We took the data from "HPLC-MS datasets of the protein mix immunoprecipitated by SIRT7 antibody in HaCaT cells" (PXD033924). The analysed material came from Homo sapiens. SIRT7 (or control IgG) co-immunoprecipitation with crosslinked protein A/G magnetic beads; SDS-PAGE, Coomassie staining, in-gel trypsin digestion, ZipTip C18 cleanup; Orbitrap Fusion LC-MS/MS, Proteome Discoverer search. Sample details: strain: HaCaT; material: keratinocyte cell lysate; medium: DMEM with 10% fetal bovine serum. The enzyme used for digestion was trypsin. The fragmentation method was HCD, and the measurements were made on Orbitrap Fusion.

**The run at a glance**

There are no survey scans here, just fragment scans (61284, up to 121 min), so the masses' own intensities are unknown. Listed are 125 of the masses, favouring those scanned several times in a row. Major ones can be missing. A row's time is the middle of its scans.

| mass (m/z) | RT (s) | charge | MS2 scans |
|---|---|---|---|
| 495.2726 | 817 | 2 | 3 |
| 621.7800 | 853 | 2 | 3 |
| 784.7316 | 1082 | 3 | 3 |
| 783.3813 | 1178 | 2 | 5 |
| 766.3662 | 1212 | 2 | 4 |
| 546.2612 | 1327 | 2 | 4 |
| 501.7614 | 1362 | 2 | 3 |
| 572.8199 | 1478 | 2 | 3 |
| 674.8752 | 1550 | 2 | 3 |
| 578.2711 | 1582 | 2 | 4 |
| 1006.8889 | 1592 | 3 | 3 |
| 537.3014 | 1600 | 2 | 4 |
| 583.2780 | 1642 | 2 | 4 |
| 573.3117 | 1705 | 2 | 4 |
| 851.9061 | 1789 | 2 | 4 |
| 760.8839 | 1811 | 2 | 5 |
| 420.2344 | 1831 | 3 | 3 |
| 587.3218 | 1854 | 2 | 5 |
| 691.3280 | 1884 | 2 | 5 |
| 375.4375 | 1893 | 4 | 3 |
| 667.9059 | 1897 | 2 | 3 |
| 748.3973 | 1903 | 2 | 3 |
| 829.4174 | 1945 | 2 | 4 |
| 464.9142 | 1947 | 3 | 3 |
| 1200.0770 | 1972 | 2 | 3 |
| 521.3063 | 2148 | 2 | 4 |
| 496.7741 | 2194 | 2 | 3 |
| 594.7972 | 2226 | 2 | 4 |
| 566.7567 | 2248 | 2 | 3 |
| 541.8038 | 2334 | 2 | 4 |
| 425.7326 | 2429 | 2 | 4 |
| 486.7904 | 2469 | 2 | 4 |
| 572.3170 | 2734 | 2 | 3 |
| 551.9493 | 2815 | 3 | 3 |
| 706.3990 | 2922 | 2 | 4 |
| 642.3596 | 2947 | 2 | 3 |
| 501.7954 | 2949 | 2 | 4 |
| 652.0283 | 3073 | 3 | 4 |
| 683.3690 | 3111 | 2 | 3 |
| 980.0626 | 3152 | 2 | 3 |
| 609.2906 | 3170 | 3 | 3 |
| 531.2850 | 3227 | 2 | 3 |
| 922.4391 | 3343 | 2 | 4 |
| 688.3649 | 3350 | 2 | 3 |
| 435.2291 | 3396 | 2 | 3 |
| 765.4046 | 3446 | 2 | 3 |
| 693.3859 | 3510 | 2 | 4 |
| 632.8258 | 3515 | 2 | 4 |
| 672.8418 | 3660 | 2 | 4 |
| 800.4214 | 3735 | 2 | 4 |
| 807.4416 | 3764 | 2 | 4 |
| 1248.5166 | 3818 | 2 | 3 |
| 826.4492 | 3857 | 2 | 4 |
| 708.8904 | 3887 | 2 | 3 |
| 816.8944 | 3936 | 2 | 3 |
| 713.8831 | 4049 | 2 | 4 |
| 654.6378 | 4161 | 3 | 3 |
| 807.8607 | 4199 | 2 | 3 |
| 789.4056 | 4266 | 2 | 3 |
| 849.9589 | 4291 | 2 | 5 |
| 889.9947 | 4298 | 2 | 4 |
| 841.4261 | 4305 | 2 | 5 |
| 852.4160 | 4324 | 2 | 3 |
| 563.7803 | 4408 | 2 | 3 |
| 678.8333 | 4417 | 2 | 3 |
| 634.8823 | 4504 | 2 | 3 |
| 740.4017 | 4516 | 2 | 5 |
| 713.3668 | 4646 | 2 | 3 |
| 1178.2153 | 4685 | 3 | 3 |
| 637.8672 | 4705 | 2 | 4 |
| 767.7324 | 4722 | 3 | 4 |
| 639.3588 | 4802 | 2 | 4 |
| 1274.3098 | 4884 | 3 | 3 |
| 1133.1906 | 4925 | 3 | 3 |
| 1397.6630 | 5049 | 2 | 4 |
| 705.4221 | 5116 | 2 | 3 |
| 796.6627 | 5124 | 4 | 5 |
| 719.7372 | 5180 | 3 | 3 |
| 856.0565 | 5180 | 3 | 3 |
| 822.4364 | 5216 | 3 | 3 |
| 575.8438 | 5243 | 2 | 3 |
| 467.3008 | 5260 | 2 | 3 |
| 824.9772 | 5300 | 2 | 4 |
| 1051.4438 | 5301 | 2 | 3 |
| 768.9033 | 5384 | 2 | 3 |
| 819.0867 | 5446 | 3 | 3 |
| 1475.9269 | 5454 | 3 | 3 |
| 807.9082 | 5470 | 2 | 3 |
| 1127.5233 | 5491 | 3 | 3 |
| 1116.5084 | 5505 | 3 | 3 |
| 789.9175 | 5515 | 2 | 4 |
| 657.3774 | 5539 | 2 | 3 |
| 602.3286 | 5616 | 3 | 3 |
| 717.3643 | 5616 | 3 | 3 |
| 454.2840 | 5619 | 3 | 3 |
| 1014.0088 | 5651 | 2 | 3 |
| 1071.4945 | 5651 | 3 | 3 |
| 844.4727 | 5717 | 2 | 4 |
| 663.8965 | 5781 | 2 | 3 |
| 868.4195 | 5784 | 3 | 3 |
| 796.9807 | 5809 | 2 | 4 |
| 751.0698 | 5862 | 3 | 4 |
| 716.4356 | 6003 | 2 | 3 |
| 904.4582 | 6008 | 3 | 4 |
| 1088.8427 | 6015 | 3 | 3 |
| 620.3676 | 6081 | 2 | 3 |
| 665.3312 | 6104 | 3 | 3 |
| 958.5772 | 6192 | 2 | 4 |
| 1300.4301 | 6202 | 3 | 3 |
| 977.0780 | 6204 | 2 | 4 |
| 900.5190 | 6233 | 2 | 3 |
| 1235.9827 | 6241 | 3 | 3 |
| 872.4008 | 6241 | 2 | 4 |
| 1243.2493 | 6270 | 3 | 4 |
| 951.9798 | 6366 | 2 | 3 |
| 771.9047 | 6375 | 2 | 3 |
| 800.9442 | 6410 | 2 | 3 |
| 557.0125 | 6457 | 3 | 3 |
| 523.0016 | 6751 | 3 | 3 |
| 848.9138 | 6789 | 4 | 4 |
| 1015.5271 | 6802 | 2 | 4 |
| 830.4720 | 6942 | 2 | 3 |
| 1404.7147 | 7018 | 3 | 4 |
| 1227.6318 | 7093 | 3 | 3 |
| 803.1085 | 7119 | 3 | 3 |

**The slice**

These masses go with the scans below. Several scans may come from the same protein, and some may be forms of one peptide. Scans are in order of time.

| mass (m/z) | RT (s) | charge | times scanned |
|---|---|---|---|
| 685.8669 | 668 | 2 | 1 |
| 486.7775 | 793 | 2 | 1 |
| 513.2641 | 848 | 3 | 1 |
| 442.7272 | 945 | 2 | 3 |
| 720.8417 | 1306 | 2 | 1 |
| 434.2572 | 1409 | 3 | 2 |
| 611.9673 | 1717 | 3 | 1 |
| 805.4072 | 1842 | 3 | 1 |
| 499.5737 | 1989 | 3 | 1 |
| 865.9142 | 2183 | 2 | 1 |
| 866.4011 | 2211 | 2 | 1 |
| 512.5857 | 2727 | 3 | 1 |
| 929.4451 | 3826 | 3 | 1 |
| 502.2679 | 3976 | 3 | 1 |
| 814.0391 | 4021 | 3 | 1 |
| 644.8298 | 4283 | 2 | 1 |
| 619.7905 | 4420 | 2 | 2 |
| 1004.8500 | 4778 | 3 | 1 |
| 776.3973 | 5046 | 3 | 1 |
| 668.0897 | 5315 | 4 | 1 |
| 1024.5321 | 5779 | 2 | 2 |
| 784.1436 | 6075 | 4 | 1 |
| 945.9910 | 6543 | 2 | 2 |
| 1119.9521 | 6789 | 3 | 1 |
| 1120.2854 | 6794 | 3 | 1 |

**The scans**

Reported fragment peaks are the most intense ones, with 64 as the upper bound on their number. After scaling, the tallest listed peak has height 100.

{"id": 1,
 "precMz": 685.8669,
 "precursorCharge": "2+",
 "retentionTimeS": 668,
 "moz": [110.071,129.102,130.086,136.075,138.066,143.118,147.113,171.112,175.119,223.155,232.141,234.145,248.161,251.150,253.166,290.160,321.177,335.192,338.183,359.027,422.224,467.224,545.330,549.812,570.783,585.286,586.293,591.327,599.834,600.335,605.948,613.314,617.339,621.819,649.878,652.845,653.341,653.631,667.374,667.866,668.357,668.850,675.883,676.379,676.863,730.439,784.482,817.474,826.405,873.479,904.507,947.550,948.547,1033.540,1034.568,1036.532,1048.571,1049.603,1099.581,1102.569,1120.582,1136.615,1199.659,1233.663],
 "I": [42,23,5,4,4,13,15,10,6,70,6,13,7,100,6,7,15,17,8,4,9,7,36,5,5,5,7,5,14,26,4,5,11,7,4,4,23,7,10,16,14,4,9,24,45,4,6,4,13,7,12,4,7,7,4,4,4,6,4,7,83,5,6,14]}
Candidate: HLSESSGKPLSTK
Confidence in the match: very strong
Close rivals: none
Assigned peaks: imm(H) = 110.071, y(1)-H2O+ = 129.102, y(1)-NH3+ = 130.086, y(1)+ = 147.113, a(2)+ = 223.155, y(2)+ = 248.161, b(2)+ = 251.150, y(3)+ = 335.192, b(3)+ = 338.183, b(4)+ = 467.224, y(5)+ = 545.330, y(12)++ = 617.339, prec-H2O++ = 676.863, y(7)+ = 730.439, y(8)+ = 817.474, b(8)+ = 826.405, y(9)+ = 904.507, y(10)+ = 1033.540, b(10)+ = 1036.532, y(11)-H2O+ = 1102.569, y(11)+ = 1120.582, y(12)+ = 1233.663

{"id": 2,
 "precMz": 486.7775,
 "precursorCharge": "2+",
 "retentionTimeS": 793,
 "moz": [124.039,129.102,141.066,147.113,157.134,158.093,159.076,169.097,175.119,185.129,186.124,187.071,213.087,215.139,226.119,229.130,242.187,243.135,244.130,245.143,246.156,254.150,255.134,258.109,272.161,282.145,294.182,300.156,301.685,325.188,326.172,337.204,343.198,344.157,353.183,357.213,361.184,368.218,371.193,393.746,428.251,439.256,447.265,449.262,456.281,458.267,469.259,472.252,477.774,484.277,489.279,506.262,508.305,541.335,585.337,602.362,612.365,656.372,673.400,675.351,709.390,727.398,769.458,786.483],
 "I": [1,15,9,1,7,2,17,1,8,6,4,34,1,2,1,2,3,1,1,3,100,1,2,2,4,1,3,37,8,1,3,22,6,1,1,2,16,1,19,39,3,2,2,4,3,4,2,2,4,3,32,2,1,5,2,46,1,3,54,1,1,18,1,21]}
Candidate: GELALKDAR
Confidence in the match: very strong
Close rivals: none
Assigned peaks: int LA-CO = 157.134, y(1)-NH3+ = 158.093, a(2)+ = 159.076, y(1)+ = 175.119, int LA = 185.129, b(2)+ = 187.071, int EL-CO = 215.139, y(2)-NH3+ = 229.130, int LK = 242.187, int EL = 243.135, int KD = 244.130, y(4)++ = 245.143, y(2)+ = 246.156, a(3)+ = 272.161, b(3)-H2O+ = 282.145, b(3)+ = 300.156, y(5)++ = 301.685, y(6)++ = 337.204, a(4)+ = 343.198, y(3)-NH3+ = 344.157, b(4)-H2O+ = 353.183, int LKD = 357.213, y(3)+ = 361.184, b(4)+ = 371.193, y(7)++ = 393.746, int ALKD = 428.251, y(8)-H2O++ = 449.262, a(5)+ = 456.281, y(8)++ = 458.267, y(4)-NH3+ = 472.252, prec-H2O++ = 477.774, b(5)+ = 484.277, y(4)+ = 489.279, y(5)-NH3+ = 585.337, y(5)+ = 602.362, y(6)-NH3+ = 656.372, y(6)+ = 673.400, b(7)-H2O+ = 709.390, b(7)+ = 727.398, y(7)-NH3+ = 769.458, y(7)+ = 786.483

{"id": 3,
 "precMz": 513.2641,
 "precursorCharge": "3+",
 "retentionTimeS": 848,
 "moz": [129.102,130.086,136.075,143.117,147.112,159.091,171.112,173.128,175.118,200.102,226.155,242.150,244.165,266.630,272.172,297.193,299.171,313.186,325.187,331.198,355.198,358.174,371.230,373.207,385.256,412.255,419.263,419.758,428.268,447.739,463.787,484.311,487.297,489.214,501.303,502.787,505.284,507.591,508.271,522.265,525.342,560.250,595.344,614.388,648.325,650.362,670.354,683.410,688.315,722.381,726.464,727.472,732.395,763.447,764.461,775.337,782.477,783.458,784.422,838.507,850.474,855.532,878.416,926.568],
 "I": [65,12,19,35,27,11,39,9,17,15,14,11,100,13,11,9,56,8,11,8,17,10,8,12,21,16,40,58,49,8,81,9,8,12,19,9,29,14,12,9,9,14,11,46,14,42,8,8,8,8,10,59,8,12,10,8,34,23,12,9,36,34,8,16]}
Candidate: GGKDMAQSIYRPSK
Confidence in the match: very strong
Close rivals: none
Assigned peaks: y(1)-H2O+ = 129.102, y(1)-NH3+ = 130.086, imm(Y) = 136.075, y(1)+ = 147.112, y(3)-H2O+ = 313.186, y(3)+ = 331.198, b(4)+ = 358.174, y(4)+ = 487.297, b(5)+ = 489.214, prec-NH3+++ = 507.591, b(6)+ = 560.250, y(11)++ = 648.325, y(5)+ = 650.362, b(7)+ = 688.315, y(6)+ = 763.447, b(8)+ = 775.337, y(7)+ = 850.474

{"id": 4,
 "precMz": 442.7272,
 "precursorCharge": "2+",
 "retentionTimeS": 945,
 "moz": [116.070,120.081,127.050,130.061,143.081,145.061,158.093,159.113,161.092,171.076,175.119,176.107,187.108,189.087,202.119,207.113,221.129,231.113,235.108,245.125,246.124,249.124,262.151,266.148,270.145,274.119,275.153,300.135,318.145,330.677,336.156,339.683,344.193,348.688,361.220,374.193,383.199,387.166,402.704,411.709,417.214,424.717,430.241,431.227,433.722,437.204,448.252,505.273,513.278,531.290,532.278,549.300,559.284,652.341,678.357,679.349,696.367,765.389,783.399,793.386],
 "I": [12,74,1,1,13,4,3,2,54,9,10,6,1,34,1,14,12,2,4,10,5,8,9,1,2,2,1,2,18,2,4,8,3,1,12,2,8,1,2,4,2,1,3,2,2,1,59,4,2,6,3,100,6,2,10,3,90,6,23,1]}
Candidate: TSFTSVSR
Confidence in the match: very strong
Close rivals: none
Assigned peaks: imm(F) = 120.081, y(1)-NH3+ = 158.093, int SV-CO = 159.113, a(2)+ = 161.092, b(2)-H2O+ = 171.076, y(1)+ = 175.119, int SV = 187.108, b(2)+ = 189.087, int SF-CO = 207.113, int FT-CO = 221.129, int FT-H2O = 231.113, int SF = 235.108, y(2)-NH3+ = 245.125, int FT = 249.124, y(2)+ = 262.151, y(5)-H2O++ = 266.148, y(5)++ = 275.153, b(3)-H2O+ = 318.145, b(3)+ = 336.156, y(6)-H2O++ = 339.683, y(3)-NH3+ = 344.193, y(6)++ = 348.688, y(3)+ = 361.220, y(7)-H2O++ = 383.199, y(4)-H2O+ = 430.241, y(4)-NH3+ = 431.227, prec-H2O++ = 433.722, b(4)+ = 437.204, y(4)+ = 448.252, y(5)-H2O+ = 531.290, y(5)-NH3+ = 532.278, y(5)+ = 549.300, y(6)-H2O+ = 678.357, y(6)+ = 696.367, y(7)-H2O+ = 765.389, y(7)+ = 783.399

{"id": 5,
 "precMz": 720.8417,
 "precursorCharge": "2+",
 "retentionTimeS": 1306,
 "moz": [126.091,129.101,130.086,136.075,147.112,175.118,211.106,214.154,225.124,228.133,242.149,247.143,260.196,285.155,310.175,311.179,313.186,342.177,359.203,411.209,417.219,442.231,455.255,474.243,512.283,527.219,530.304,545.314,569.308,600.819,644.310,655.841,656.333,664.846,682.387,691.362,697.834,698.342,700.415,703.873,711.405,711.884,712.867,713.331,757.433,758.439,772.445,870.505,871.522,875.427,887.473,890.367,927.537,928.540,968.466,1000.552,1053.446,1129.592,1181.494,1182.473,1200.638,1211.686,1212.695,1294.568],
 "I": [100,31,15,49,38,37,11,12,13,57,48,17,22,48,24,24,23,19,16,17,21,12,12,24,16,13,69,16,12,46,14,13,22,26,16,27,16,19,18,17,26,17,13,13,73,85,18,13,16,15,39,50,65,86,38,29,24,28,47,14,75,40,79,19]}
Candidate: unassigned

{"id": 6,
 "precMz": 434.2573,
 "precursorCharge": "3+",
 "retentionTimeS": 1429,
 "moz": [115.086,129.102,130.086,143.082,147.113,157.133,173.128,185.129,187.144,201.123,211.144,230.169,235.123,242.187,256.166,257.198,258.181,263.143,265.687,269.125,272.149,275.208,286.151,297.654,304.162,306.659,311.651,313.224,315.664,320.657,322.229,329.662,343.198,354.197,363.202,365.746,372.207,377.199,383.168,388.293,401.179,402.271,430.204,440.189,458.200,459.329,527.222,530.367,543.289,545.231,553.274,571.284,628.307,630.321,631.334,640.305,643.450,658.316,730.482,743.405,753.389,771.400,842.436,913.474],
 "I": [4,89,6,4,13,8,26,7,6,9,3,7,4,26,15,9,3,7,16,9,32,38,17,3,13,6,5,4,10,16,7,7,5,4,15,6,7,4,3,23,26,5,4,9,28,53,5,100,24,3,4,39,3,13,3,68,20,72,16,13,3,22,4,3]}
Candidate: KELDEQVALKK
Confidence in the match: strong
Close rivals: none
Assigned peaks: y(1)-H2O+ = 129.102, y(1)-NH3+ = 130.086, y(1)+ = 147.113, y(4)++ = 230.169, y(2)-H2O+ = 257.198, y(2)-NH3+ = 258.181, y(2)+ = 275.208, y(3)+ = 388.293, y(4)+ = 459.329

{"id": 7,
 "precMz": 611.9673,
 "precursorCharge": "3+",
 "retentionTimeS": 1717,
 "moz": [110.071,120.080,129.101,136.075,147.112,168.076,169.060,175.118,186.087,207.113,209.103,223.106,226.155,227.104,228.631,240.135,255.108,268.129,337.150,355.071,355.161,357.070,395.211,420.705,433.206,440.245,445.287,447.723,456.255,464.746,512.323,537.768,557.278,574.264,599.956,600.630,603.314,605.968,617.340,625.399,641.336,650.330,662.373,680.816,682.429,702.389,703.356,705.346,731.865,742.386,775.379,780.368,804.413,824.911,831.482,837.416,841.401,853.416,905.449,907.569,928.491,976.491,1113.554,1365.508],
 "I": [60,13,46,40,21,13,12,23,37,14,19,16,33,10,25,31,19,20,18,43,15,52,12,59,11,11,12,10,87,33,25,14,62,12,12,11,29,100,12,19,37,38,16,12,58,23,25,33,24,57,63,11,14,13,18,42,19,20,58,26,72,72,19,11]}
Candidate: QGVSYSVHAYTGQPSPR
Confidence in the match: very strong
Close rivals: none
Assigned peaks: imm(H) = 110.071, imm(Y) = 136.075, b(2)-H2O+ = 168.076, b(2)-NH3+ = 169.060, y(1)+ = 175.118, b(2)+ = 186.087, int HA = 209.103, y(4)++ = 228.631, b(3)-NH3+ = 268.129, b(4)-NH3+ = 355.161, b(8)-H2O++ = 420.705, y(4)+ = 456.255, y(10)++ = 557.278, prec-H2O+++ = 605.968, y(6)+ = 641.336, y(12)++ = 650.330, b(13)-H2O++ = 680.816, y(13)++ = 731.865, y(7)+ = 742.386, y(14)++ = 775.379, y(15)++ = 824.911, b(8)-NH3+ = 841.401, y(16)++ = 853.416, y(8)+ = 905.449, y(9)+ = 976.491, y(10)+ = 1113.554

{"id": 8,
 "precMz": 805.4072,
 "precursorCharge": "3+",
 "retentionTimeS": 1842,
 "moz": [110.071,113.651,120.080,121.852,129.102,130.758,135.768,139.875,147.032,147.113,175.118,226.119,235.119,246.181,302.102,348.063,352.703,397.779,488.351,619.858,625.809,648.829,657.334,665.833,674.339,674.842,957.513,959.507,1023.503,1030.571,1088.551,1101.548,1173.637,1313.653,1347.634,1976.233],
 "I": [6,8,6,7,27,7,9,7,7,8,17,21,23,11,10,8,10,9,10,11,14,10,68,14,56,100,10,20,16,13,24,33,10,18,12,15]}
Candidate: KIKNENTEGSPQEDGVELEGLK
Confidence in the match: weak
Close rivals: none
Assigned peaks: y(1)-H2O+ = 129.102, y(1)+ = 147.113, y(12)-NH3++ = 648.829, y(12)++ = 657.334, b(8)+ = 957.513, y(9)+ = 959.507, y(10)+ = 1088.551, b(10)+ = 1101.548, y(12)+ = 1313.653

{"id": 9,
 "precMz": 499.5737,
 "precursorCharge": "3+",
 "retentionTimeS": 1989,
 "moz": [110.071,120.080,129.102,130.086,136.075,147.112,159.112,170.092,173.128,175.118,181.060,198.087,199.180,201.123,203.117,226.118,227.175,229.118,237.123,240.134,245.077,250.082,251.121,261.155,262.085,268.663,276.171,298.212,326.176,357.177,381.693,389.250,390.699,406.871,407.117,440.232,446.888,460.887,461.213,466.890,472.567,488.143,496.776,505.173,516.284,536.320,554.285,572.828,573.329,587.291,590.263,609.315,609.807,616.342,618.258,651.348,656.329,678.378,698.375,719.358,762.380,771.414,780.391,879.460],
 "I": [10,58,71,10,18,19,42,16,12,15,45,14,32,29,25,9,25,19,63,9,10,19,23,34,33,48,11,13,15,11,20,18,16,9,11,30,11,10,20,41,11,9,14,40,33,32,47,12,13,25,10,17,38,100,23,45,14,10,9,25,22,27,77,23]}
Candidate: NM(ox)QDLVEDFKNK
Confidence in the match: very strong
Close rivals: none
Assigned peaks: imm(F) = 120.080, y(1)-H2O+ = 129.102, y(1)-NH3+ = 130.086, y(1)+ = 147.112, b(2)-CH4SO+ = 198.087, int DL-CO = 201.123, int DL = 229.118, int ED = 245.077, y(2)+ = 261.155, b(2)+ = 262.085, y(4)++ = 268.663, int FK = 276.171, y(5)++ = 326.176, int QDL = 357.177, y(6)-H2O++ = 381.693, y(3)+ = 389.250, y(6)++ = 390.699, y(7)++ = 440.232, b(4)-NH3+ = 488.143, y(8)++ = 496.776, b(4)+ = 505.173, y(4)+ = 536.320, y(9)++ = 554.285, a(5)+ = 590.263, y(10)-H2O++ = 609.315, y(10)-NH3++ = 609.807, b(5)+ = 618.258, y(5)+ = 651.348, y(6)-H2O+ = 762.380, y(6)+ = 780.391, y(7)+ = 879.460

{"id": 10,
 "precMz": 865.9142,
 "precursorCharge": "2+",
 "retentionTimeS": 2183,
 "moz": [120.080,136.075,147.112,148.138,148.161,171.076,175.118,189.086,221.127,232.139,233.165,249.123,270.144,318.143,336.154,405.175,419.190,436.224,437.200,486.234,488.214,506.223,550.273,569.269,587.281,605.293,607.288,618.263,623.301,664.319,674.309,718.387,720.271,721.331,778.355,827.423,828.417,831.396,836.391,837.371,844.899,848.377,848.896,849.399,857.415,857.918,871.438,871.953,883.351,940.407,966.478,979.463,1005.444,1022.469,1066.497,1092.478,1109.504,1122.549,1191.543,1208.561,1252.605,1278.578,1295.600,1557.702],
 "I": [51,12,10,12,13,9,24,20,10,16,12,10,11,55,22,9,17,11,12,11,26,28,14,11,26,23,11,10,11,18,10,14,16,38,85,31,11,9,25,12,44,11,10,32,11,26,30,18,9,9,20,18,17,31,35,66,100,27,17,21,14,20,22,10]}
Compared with scan 4, this peptide measures about 846.37 Da heavier. The peaks in common include scan 4's b(2)+, b(3)+, b(4)+ and y(1)+.
Candidate: TSFTSVSRSGGGGGGGFGR
Confidence in the match: very strong
Close rivals: none
Assigned peaks: imm(F) = 120.080, b(2)-H2O+ = 171.076, y(1)+ = 175.118, b(2)+ = 189.086, int FT-CO = 221.127, y(2)+ = 232.139, int FT = 249.123, b(3)-H2O+ = 318.143, b(3)+ = 336.154, b(4)-H2O+ = 419.190, y(4)+ = 436.224, b(4)+ = 437.200, b(5)-H2O+ = 506.223, y(6)+ = 550.273, b(6)-H2O+ = 605.293, y(7)+ = 607.288, b(6)+ = 623.301, y(8)+ = 664.319, y(9)+ = 721.331, y(10)+ = 778.355, b(8)-NH3+ = 849.399, b(15)-NH3+ = 1278.578, b(15)+ = 1295.600

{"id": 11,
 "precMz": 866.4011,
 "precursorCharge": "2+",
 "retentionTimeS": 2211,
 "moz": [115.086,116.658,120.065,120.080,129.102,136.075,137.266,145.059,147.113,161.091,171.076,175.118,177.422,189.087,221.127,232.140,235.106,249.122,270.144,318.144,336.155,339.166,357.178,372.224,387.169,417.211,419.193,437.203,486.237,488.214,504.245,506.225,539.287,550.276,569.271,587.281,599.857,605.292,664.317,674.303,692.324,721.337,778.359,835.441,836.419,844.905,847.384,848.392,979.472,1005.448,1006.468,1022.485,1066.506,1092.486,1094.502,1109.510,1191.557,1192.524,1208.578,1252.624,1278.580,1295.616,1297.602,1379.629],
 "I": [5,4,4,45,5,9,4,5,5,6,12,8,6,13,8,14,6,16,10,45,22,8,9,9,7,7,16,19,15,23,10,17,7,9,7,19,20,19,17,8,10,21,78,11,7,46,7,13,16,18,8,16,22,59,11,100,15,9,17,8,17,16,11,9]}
Against scan 10, the neutral mass is about 0.97 Da heavier. Shared peaks include scan 10's b(3)+, b(4)+, y(1)+, y(2)+, y(6)+, y(8)+, y(9)+ and y(10)+.
Candidate: TSFTSVSR(cit)SGGGGGGGFGR
Confidence in the match: strong
Close rivals: none
Assigned peaks: imm(F) = 120.080, int SG = 145.059, a(2)+ = 161.091, b(2)-H2O+ = 171.076, y(1)+ = 175.118, b(2)+ = 189.087, int FT-CO = 221.127, y(2)+ = 232.140, int SF = 235.106, int FT = 249.122, b(3)-H2O+ = 318.144, b(3)+ = 336.155, b(4)-H2O+ = 419.193, b(4)+ = 437.203, b(5)-H2O+ = 506.225, y(6)+ = 550.276, b(6)-H2O+ = 605.292, y(8)+ = 664.317, b(7)-H2O+ = 692.324, y(9)+ = 721.337, y(10)+ = 778.359, y(11)-H2O+ = 847.384, y(12)-NH3+ = 1005.448, y(12)+ = 1022.485, y(13)-NH3+ = 1092.486, y(13)+ = 1109.510, y(14)-NH3+ = 1191.557, y(14)+ = 1208.578, b(15)-H2O+ = 1278.580, y(15)+ = 1295.616, y(16)-NH3+ = 1379.629

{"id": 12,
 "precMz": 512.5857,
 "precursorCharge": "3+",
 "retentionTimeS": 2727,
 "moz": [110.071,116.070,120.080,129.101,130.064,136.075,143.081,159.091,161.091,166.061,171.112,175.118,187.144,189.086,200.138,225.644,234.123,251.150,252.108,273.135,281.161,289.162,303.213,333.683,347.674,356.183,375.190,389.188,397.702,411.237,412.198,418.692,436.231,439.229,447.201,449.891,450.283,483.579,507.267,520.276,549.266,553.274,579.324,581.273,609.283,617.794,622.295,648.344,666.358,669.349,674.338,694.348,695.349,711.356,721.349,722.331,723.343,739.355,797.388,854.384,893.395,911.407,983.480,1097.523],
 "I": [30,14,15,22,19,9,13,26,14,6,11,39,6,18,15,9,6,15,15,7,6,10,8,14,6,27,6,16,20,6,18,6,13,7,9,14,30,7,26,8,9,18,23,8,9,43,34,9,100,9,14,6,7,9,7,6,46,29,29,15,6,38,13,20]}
Candidate: STLHNWMSEFKR
Confidence in the match: very strong
Close rivals: none
Assigned peaks: imm(H) = 110.071, imm(F) = 120.080, imm(W) = 159.091, a(2)+ = 161.091, y(1)+ = 175.118, b(2)+ = 189.086, y(3)++ = 225.644, int LH = 251.150, int HN = 252.108, y(4)-H2O++ = 281.161, y(2)+ = 303.213, y(5)++ = 333.683, a(4)+ = 411.237, y(9)+++ = 412.198, b(4)+ = 439.229, y(10)+++ = 449.891, y(3)+ = 450.283, y(11)+++ = 483.579, y(8)++ = 549.266, b(5)+ = 553.274, y(4)+ = 579.324, y(9)-NH3++ = 609.283, y(9)++ = 617.794, y(5)-H2O+ = 648.344, y(5)+ = 666.358, y(10)++ = 674.338, a(6)+ = 711.356, b(6)-H2O+ = 721.349, b(6)-NH3+ = 722.331, b(6)+ = 739.355, y(6)+ = 797.388, y(7)+ = 983.480, y(8)+ = 1097.523

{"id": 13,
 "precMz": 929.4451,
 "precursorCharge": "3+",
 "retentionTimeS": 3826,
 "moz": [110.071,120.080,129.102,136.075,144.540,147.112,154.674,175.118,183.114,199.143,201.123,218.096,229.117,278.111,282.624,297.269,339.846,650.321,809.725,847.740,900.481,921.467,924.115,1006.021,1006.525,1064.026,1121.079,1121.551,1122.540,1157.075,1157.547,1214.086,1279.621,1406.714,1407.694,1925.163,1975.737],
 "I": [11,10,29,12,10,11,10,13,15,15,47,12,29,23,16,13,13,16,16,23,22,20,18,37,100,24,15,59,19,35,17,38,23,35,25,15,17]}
Candidate: EVMNADDPDLQ(deam)RPDEEAIKEITEK
Confidence in the match: moderate
Close rivals: none
Assigned peaks: y(1)-H2O+ = 129.102, y(1)+ = 147.112, a(2)+ = 201.123, b(2)+ = 229.117, y(21)+++ = 809.725, y(15)++ = 900.481, y(17)++ = 1006.525, y(18)++ = 1064.026, y(19)++ = 1121.551, y(20)++ = 1157.075, y(21)++ = 1214.086, y(22)++ = 1279.621

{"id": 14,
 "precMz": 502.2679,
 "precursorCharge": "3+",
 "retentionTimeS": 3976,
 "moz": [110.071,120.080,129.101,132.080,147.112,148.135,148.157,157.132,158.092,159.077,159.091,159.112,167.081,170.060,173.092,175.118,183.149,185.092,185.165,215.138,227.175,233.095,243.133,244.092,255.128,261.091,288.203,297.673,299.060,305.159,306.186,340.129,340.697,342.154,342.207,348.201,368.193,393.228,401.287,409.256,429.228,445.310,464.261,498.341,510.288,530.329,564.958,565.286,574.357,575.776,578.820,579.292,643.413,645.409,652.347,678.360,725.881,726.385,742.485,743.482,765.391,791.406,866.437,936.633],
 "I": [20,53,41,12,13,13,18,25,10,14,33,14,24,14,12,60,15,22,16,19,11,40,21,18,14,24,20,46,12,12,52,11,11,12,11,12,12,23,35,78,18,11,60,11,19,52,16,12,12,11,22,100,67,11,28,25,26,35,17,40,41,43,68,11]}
Candidate: none found

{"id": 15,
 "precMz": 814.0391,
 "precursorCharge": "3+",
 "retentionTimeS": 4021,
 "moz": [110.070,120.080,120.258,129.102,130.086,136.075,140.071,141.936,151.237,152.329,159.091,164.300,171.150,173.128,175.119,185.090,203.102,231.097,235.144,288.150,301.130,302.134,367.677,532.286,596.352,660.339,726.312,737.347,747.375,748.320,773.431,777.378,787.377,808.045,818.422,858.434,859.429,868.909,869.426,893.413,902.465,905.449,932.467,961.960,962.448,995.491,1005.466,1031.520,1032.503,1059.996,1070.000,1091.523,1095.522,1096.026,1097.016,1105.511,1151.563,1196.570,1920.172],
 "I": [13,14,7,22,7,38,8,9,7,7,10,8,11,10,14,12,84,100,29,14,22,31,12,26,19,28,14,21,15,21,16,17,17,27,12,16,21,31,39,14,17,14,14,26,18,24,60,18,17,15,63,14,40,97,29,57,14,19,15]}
Candidate: TEAESWYQTKYEELQQTAGR + a sodium ion in place of a proton (+21.982 Da) (site open)
Confidence in the match: strong
Close rivals: none
Assigned peaks: imm(Y) = 136.075, imm(W) = 159.091, y(1)+ = 175.119, a(2)+ = 203.102, b(2)+ = 231.097, b(3)+ = 302.134, y(5)+ = 532.286, y(6)+ = 660.339, y(7)+ = 773.431, y(13)++ = 787.377, prec-H2O+++ = 808.045, y(14)++ = 868.909, y(8)+ = 902.465, y(15)++ = 961.960, y(16)++ = 1005.466, y(17)++ = 1070.000, y(18)-NH3++ = 1097.016, y(18)++ = 1105.511

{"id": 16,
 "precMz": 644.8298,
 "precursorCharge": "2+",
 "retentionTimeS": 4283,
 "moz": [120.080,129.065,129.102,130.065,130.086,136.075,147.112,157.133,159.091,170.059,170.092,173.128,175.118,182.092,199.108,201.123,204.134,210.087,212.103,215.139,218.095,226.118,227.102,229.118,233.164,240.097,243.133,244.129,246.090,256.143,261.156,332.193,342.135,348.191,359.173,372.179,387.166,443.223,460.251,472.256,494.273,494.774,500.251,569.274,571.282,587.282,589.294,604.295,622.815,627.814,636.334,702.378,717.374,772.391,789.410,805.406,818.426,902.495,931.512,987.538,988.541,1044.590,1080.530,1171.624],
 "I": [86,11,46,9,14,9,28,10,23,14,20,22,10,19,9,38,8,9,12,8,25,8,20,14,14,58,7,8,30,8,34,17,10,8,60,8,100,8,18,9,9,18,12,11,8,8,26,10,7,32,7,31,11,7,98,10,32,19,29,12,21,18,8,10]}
Candidate: (pyro)-QQFLSLEQANK
Confidence in the match: very strong
Close rivals: none
Assigned peaks: imm(F) = 120.080, y(1)-H2O+ = 129.102, y(1)-NH3+ = 130.086, y(1)+ = 147.112, int LS-CO = 173.128, int LS = 201.123, a(2)+ = 212.103, int LE-CO = 215.139, b(2)+ = 240.097, int LE = 243.133, y(2)-NH3+ = 244.129, y(2)+ = 261.156, y(3)+ = 332.193, int FLS = 348.191, a(3)+ = 359.173, b(3)+ = 387.166, y(4)-NH3+ = 443.223, y(4)+ = 460.251, a(4)+ = 472.256, b(4)+ = 500.251, b(5)-H2O+ = 569.274, y(5)-H2O+ = 571.282, b(5)+ = 587.282, y(5)+ = 589.294, y(6)+ = 702.378, y(7)-NH3+ = 772.391, y(7)+ = 789.410, y(8)+ = 902.495

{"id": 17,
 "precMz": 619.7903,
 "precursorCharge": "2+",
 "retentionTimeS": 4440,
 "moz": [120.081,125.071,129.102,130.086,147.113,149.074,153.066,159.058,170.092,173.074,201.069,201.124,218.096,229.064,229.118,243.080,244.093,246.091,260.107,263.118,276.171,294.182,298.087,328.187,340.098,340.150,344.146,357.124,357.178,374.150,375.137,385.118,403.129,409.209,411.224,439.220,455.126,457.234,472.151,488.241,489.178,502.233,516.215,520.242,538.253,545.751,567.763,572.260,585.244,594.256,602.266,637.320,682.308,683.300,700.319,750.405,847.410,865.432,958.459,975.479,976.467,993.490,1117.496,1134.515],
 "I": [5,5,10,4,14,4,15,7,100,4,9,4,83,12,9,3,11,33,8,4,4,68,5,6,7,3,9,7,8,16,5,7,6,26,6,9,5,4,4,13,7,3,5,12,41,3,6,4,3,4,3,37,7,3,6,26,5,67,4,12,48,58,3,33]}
Candidate: NMQDLVEDFK
Confidence in the match: very strong
Close rivals: none
Assigned peaks: imm(F) = 120.081, y(1)-H2O+ = 129.102, y(1)-NH3+ = 130.086, y(1)+ = 147.113, int DL-CO = 201.124, a(2)+ = 218.096, b(2)-NH3+ = 229.064, int DL = 229.118, int QD = 244.093, b(2)+ = 246.091, int MQ = 260.107, y(2)-H2O+ = 276.171, y(2)+ = 294.182, int DLV = 328.187, int VED = 344.146, b(3)-NH3+ = 357.124, int QDL = 357.178, b(3)+ = 374.150, int MQD = 375.137, y(3)+ = 409.209, int DLVE = 457.234, b(4)-NH3+ = 472.151, y(8)-H2O++ = 488.241, b(4)+ = 489.178, y(4)-H2O+ = 520.242, y(4)+ = 538.253, b(5)+ = 602.266, y(5)+ = 637.320, y(6)+ = 750.405, y(7)+ = 865.432, y(8)-H2O+ = 975.479, y(8)-NH3+ = 976.467, y(8)+ = 993.490

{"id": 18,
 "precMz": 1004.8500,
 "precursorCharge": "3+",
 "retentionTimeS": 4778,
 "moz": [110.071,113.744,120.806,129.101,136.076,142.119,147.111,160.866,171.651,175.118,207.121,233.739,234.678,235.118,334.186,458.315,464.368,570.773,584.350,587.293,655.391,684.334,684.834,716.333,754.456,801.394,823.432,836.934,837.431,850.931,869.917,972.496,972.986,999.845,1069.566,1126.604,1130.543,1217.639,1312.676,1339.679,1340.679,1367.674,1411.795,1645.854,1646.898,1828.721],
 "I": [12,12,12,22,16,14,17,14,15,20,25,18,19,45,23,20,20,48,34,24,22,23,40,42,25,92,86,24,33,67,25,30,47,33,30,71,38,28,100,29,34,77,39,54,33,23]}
Candidate: FRAPDEPQQAQVPHVWGWEVAGAPALR
Confidence in the match: strong
Close rivals: none
Assigned peaks: imm(H) = 110.071, y(1)+ = 175.118, int PH = 235.118, int VPH = 334.186, b(10)++ = 570.773, y(6)+ = 584.350, b(5)+ = 587.293, y(7)+ = 655.391, b(12)++ = 684.334, b(6)+ = 716.333, y(8)+ = 754.456, b(14)++ = 801.394, y(15)++ = 823.432, b(15)++ = 850.931, b(17)++ = 972.496, y(10)+ = 1069.566, y(11)+ = 1126.604, y(12)+ = 1312.676, a(12)+ = 1339.679, a(12)+ isotope = 1340.679, b(12)+ = 1367.674, y(15)+ = 1645.854

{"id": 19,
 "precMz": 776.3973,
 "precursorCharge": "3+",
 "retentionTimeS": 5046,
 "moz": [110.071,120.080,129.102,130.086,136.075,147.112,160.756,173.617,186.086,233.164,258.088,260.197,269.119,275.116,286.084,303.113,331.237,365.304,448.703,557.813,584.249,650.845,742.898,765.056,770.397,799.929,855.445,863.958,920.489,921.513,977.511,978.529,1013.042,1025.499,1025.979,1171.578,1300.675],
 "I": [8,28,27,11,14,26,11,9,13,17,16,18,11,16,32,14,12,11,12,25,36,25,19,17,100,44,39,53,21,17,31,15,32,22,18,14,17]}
Candidate: QC[+71.0371]ANLQNAIADAEQRGELALK
Confidence in the match: strong
Close rivals: none
Assigned peaks: y(1)-H2O+ = 129.102, y(1)-NH3+ = 130.086, y(1)+ = 147.112, int AN = 186.086, y(2)+ = 260.197, a(2)+ = 275.116, b(2)-NH3+ = 286.084, b(2)+ = 303.113, y(3)+ = 331.237, y(10)++ = 557.813, b(5)-NH3+ = 584.249, y(12)++ = 650.845, y(14)++ = 742.898, prec-H2O+++ = 770.397, y(15)++ = 799.929, y(16)-NH3++ = 855.445, y(16)++ = 863.958, y(17)++ = 920.489, y(18)++ = 977.511, y(19)++ = 1013.042, b(19)-H2O++ = 1025.499, b(19)-NH3++ = 1025.979, y(12)+ = 1300.675

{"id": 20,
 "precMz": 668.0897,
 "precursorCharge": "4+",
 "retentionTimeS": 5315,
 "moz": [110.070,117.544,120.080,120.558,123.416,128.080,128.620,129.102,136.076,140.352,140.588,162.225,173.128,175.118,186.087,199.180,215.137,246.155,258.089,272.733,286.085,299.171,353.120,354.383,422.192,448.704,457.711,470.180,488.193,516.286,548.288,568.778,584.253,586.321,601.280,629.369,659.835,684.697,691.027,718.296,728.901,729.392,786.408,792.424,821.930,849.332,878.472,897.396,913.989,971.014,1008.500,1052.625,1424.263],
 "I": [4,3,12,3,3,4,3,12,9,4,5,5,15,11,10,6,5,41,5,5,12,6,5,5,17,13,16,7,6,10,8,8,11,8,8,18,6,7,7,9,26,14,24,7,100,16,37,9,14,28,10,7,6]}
Relative to scan 19, this peptide measures about 342.16 Da heavier. Moved by the same mass, divided by the ion's charge: scan 19's y(10)++ to 728.901 (y(13)++ here), y(12)++ to 821.930 (y(15)++ here), y(14)++ to 913.989 (y(17)++ here), y(15)++ to 971.014 (y(18)++ here).
Candidate: QC[+71.0371]ANLQNAIADAEQRGELALKDAR
Confidence in the match: strong
Close rivals: none
Assigned peaks: y(1)+ = 175.118, int AN = 186.087, y(2)+ = 246.155, b(2)-NH3+ = 286.085, int ANL = 299.171, b(4)-H2O+ = 470.180, b(4)+ = 488.193, y(15)+++ = 548.288, b(5)-NH3+ = 584.253, b(5)+ = 601.280, y(13)++ = 728.901, y(14)++ = 786.408, y(15)++ = 821.930, y(16)++ = 878.472, b(8)-NH3+ = 897.396, y(17)++ = 913.989, y(18)++ = 971.014

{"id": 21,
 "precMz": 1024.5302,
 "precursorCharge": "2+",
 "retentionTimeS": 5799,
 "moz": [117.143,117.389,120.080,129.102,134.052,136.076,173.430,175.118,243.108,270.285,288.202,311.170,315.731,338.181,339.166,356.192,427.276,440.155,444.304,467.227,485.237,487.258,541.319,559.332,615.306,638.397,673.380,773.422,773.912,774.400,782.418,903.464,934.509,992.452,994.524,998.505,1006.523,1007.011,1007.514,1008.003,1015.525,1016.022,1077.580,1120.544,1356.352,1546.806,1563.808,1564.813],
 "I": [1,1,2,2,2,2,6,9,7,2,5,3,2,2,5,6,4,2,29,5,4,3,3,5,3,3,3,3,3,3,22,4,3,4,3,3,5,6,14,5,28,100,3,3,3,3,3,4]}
Candidate: QNLEPLFEQYINN(deam)LRR
Confidence in the match: very strong
Close rivals: none
Assigned peaks: imm(F) = 120.080, imm(Y) = 136.076, y(1)+ = 175.118, b(2)+ = 243.108, b(3)-H2O+ = 338.181, b(3)-NH3+ = 339.166, b(3)+ = 356.192, y(3)-NH3+ = 427.276, y(3)+ = 444.304, b(4)-H2O+ = 467.227, b(4)+ = 485.237, int EPLF = 487.258, y(4)-H2O+ = 541.319, y(4)+ = 559.332, y(5)+ = 673.380, y(12)-NH3++ = 773.912, y(12)++ = 782.418, prec-H2O++ = 1015.525, prec-NH3++ = 1016.022, y(8)+ = 1077.580, y(12)-NH3+ = 1546.806, y(12)+ = 1563.808, y(12)+ isotope = 1564.813

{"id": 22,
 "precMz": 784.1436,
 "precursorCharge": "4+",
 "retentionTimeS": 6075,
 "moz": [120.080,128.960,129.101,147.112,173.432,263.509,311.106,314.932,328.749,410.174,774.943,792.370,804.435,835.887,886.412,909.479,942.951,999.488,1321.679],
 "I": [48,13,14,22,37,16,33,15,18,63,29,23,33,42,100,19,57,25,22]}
Candidate: M(ox)YVPALIFGQLLTSSNYDDDEKKVTGGR
Confidence in the match: strong
Close rivals: none
Assigned peaks: imm(F) = 120.080, b(2)+ = 311.106, b(3)+ = 410.174, y(14)++ = 792.370, b(7)+ = 804.435, y(15)++ = 835.887, y(16)++ = 886.412, y(17)++ = 942.951, y(18)++ = 999.488

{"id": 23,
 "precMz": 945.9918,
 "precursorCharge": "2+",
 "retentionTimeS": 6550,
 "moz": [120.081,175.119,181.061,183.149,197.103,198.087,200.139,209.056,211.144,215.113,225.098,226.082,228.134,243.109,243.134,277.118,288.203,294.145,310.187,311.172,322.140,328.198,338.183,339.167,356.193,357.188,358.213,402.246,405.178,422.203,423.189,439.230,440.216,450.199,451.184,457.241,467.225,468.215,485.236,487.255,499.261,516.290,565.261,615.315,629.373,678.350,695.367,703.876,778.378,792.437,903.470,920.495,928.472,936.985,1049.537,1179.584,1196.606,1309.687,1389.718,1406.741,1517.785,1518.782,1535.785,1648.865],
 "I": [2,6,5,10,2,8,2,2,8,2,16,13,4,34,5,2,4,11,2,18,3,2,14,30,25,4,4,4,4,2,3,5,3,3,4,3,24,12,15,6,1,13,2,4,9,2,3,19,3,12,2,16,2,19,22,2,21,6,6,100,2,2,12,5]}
Compared with scan 21, this peptide measures about 157.08 Da lighter. Recurring here: that scan's b(2)+, b(3)+, b(4)+ and y(1)+. Shifted by that mass, divided by the ion's charge: scan 21's y(4)+ to 402.246 (y(3)+ here), y(8)+ to 920.495 (y(7)+ here), y(12)+ to 1406.741 (y(11)+ here), y(12)++ to 703.876 (y(11)++ here).
Candidate: QNLEPLFEQYINNLR
Confidence in the match: very strong
Close rivals: none
Assigned peaks: imm(F) = 120.081, y(1)+ = 175.119, int PL-CO = 183.149, int NL-CO = 200.139, int PL = 211.144, a(2)+ = 215.113, b(2)-H2O+ = 225.098, b(2)-NH3+ = 226.082, int NL = 228.134, b(2)+ = 243.109, int LE = 243.134, int FE = 277.118, y(2)+ = 288.203, a(3)+ = 328.198, b(3)-H2O+ = 338.183, b(3)-NH3+ = 339.167, b(3)+ = 356.193, int PLF = 358.213, y(3)+ = 402.246, int FEQ = 405.178, a(4)+ = 457.241, b(4)-H2O+ = 467.225, b(4)+ = 485.236, int EPLF = 487.255, y(4)-NH3+ = 499.261, y(4)+ = 516.290, b(5)-NH3+ = 565.261, int PLFEQ = 615.315, y(5)+ = 629.373, b(6)-NH3+ = 678.350, b(6)+ = 695.367, y(11)++ = 703.876, int PLFEQY = 778.378, y(6)+ = 792.437, y(7)-NH3+ = 903.470, y(7)+ = 920.495, prec-H2O++ = 936.985, y(8)+ = 1049.537, y(9)-NH3+ = 1179.584, y(9)+ = 1196.606, y(10)+ = 1309.687, y(11)-NH3+ = 1389.718, y(11)+ = 1406.741, y(12)-H2O+ = 1517.785, y(12)-H2O+ isotope = 1518.782, y(12)+ = 1535.785, y(13)+ = 1648.865

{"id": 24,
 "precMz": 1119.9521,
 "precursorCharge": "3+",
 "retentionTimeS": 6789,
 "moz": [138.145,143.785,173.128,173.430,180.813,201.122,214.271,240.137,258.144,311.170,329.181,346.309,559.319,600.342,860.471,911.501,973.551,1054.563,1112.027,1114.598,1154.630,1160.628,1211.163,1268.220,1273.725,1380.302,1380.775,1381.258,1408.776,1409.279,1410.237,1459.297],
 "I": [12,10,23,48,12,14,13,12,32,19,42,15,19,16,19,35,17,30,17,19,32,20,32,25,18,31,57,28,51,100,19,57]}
Candidate: SLGALTGPQLLSLAQSPAGSHVLDAILTSPSVTR
Confidence in the match: weak
Close rivals: none
Assigned peaks: a(2)+ = 173.128, b(2)+ = 201.122, b(3)-H2O+ = 240.137, b(3)+ = 258.144, b(4)-H2O+ = 311.170, b(4)+ = 329.181, y(5)+ = 559.319, b(7)+ = 600.342, y(8)+ = 860.471, y(9)+ = 973.551

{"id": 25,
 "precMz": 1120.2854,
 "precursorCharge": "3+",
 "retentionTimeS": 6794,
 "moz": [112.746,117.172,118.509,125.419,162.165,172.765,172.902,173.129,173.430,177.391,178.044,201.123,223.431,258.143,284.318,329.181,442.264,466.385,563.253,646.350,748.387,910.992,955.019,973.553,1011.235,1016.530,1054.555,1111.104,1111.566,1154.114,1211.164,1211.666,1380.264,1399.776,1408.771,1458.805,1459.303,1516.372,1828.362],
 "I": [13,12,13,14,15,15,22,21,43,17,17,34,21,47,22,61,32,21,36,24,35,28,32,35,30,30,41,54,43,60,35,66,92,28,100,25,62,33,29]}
Candidate: SLGALTGPQLLSLAQ(deam)SPAGSHVLDAILTSPSVTR
Confidence in the match: moderate
Close rivals: none
Assigned peaks: a(2)+ = 173.129, b(2)+ = 201.123, b(3)+ = 258.143, b(4)+ = 329.181, b(5)+ = 442.264, y(6)+ = 646.350, y(18)++ = 910.992, y(9)+ = 973.553, y(21)++ = 1054.555, y(22)++ = 1111.104, y(24)++ = 1211.164, y(24)++ isotope = 1211.666, y(27)++ = 1380.264, y(28)-H2O++ = 1399.776, y(28)++ = 1408.771, y(29)++ = 1459.303

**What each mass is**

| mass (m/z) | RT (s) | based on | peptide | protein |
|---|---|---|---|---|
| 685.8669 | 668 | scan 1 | HLSESSGKPLSTK | MISP |
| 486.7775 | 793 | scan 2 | GELALKDAR | KRT5 (or a close relative) |
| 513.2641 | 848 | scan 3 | GGKDMAQSIYRPSK | SNW1 |
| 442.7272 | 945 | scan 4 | TSFTSVSR | KRT5 (or a close relative) |
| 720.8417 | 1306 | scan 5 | not assigned | - |
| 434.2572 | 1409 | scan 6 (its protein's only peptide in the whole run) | KELDEQVALKK | CCDC66 (rests on one peptide) |
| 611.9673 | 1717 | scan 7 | QGVSYSVHAYTGQPSPR | MISP |
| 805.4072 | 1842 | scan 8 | KIKNENTEGSPQEDGVELEGLK (uncertain) | TOP2A, if the peptide is right |
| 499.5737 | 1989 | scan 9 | NM(ox)QDLVEDFKNK | KRT5 (or a close relative) |
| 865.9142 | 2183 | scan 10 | TSFTSVSRSGGGGGGGFGR | KRT5 (or a close relative) |
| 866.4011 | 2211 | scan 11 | TSFTSVSR(cit)SGGGGGGGFGR | KRT5 (or a close relative) |
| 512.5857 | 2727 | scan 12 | STLHNWMSEFKR | SMARCA5 |
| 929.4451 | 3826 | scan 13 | EVMNADDPDLQ(deam)RPDEEAIKEITEK (uncertain) | SNW1, if the peptide is right |
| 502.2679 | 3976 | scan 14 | not assigned | - |
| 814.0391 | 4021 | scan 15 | TEAESWYQTKYEELQQTAGR + a sodium ion in place of a proton (+21.982 Da) (site open) | KRT5 (or a close relative) |
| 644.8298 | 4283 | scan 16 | (pyro)-QQFLSLEQANK | MISP |
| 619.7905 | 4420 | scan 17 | NMQDLVEDFK | KRT5 (or a close relative) |
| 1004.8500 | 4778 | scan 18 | FRAPDEPQQAQVPHVWGWEVAGAPALR | MISP |
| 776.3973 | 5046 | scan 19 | QC[+71.0371]ANLQNAIADAEQRGELALK | KRT5 (or a close relative) |
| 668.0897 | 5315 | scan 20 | QC[+71.0371]ANLQNAIADAEQRGELALKDAR | KRT5 (or a close relative) |
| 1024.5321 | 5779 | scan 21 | QNLEPLFEQYINN(deam)LRR | KRT5 (or a close relative) |
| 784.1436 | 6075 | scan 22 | M(ox)YVPALIFGQLLTSSNYDDDEKKVTGGR | TOP2A |
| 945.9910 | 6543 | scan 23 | QNLEPLFEQYINNLR | KRT5 (or a close relative) |
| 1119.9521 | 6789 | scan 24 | SLGALTGPQLLSLAQSPAGSHVLDAILTSPSVTR (uncertain) | NOP9, if the peptide is right |
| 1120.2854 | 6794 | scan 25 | SLGALTGPQLLSLAQ(deam)SPAGSHVLDAILTSPSVTR (uncertain) | NOP9, if the peptide is right |

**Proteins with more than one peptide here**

- Scans 1, 7, 16 and 18: 4 peptides of Mitotic interactor and substrate of PLK1 (MISP, Q8IVT2). These scans cover residues 64-80, 198-208, 469-481 and 511-537 of its 679 residues.
- Scans 2, 4, 9, 10, 11, 15, 17, 19, 20, 21 and 23: 10 peptides of Keratin, type II cytoskeletal 5 (KRT5, P13647). These scans cover residues 30-48, 213-228, 246-257, 355-374 and 406-429 of its 590 residues. 3 of the peptides could also come from a close relative.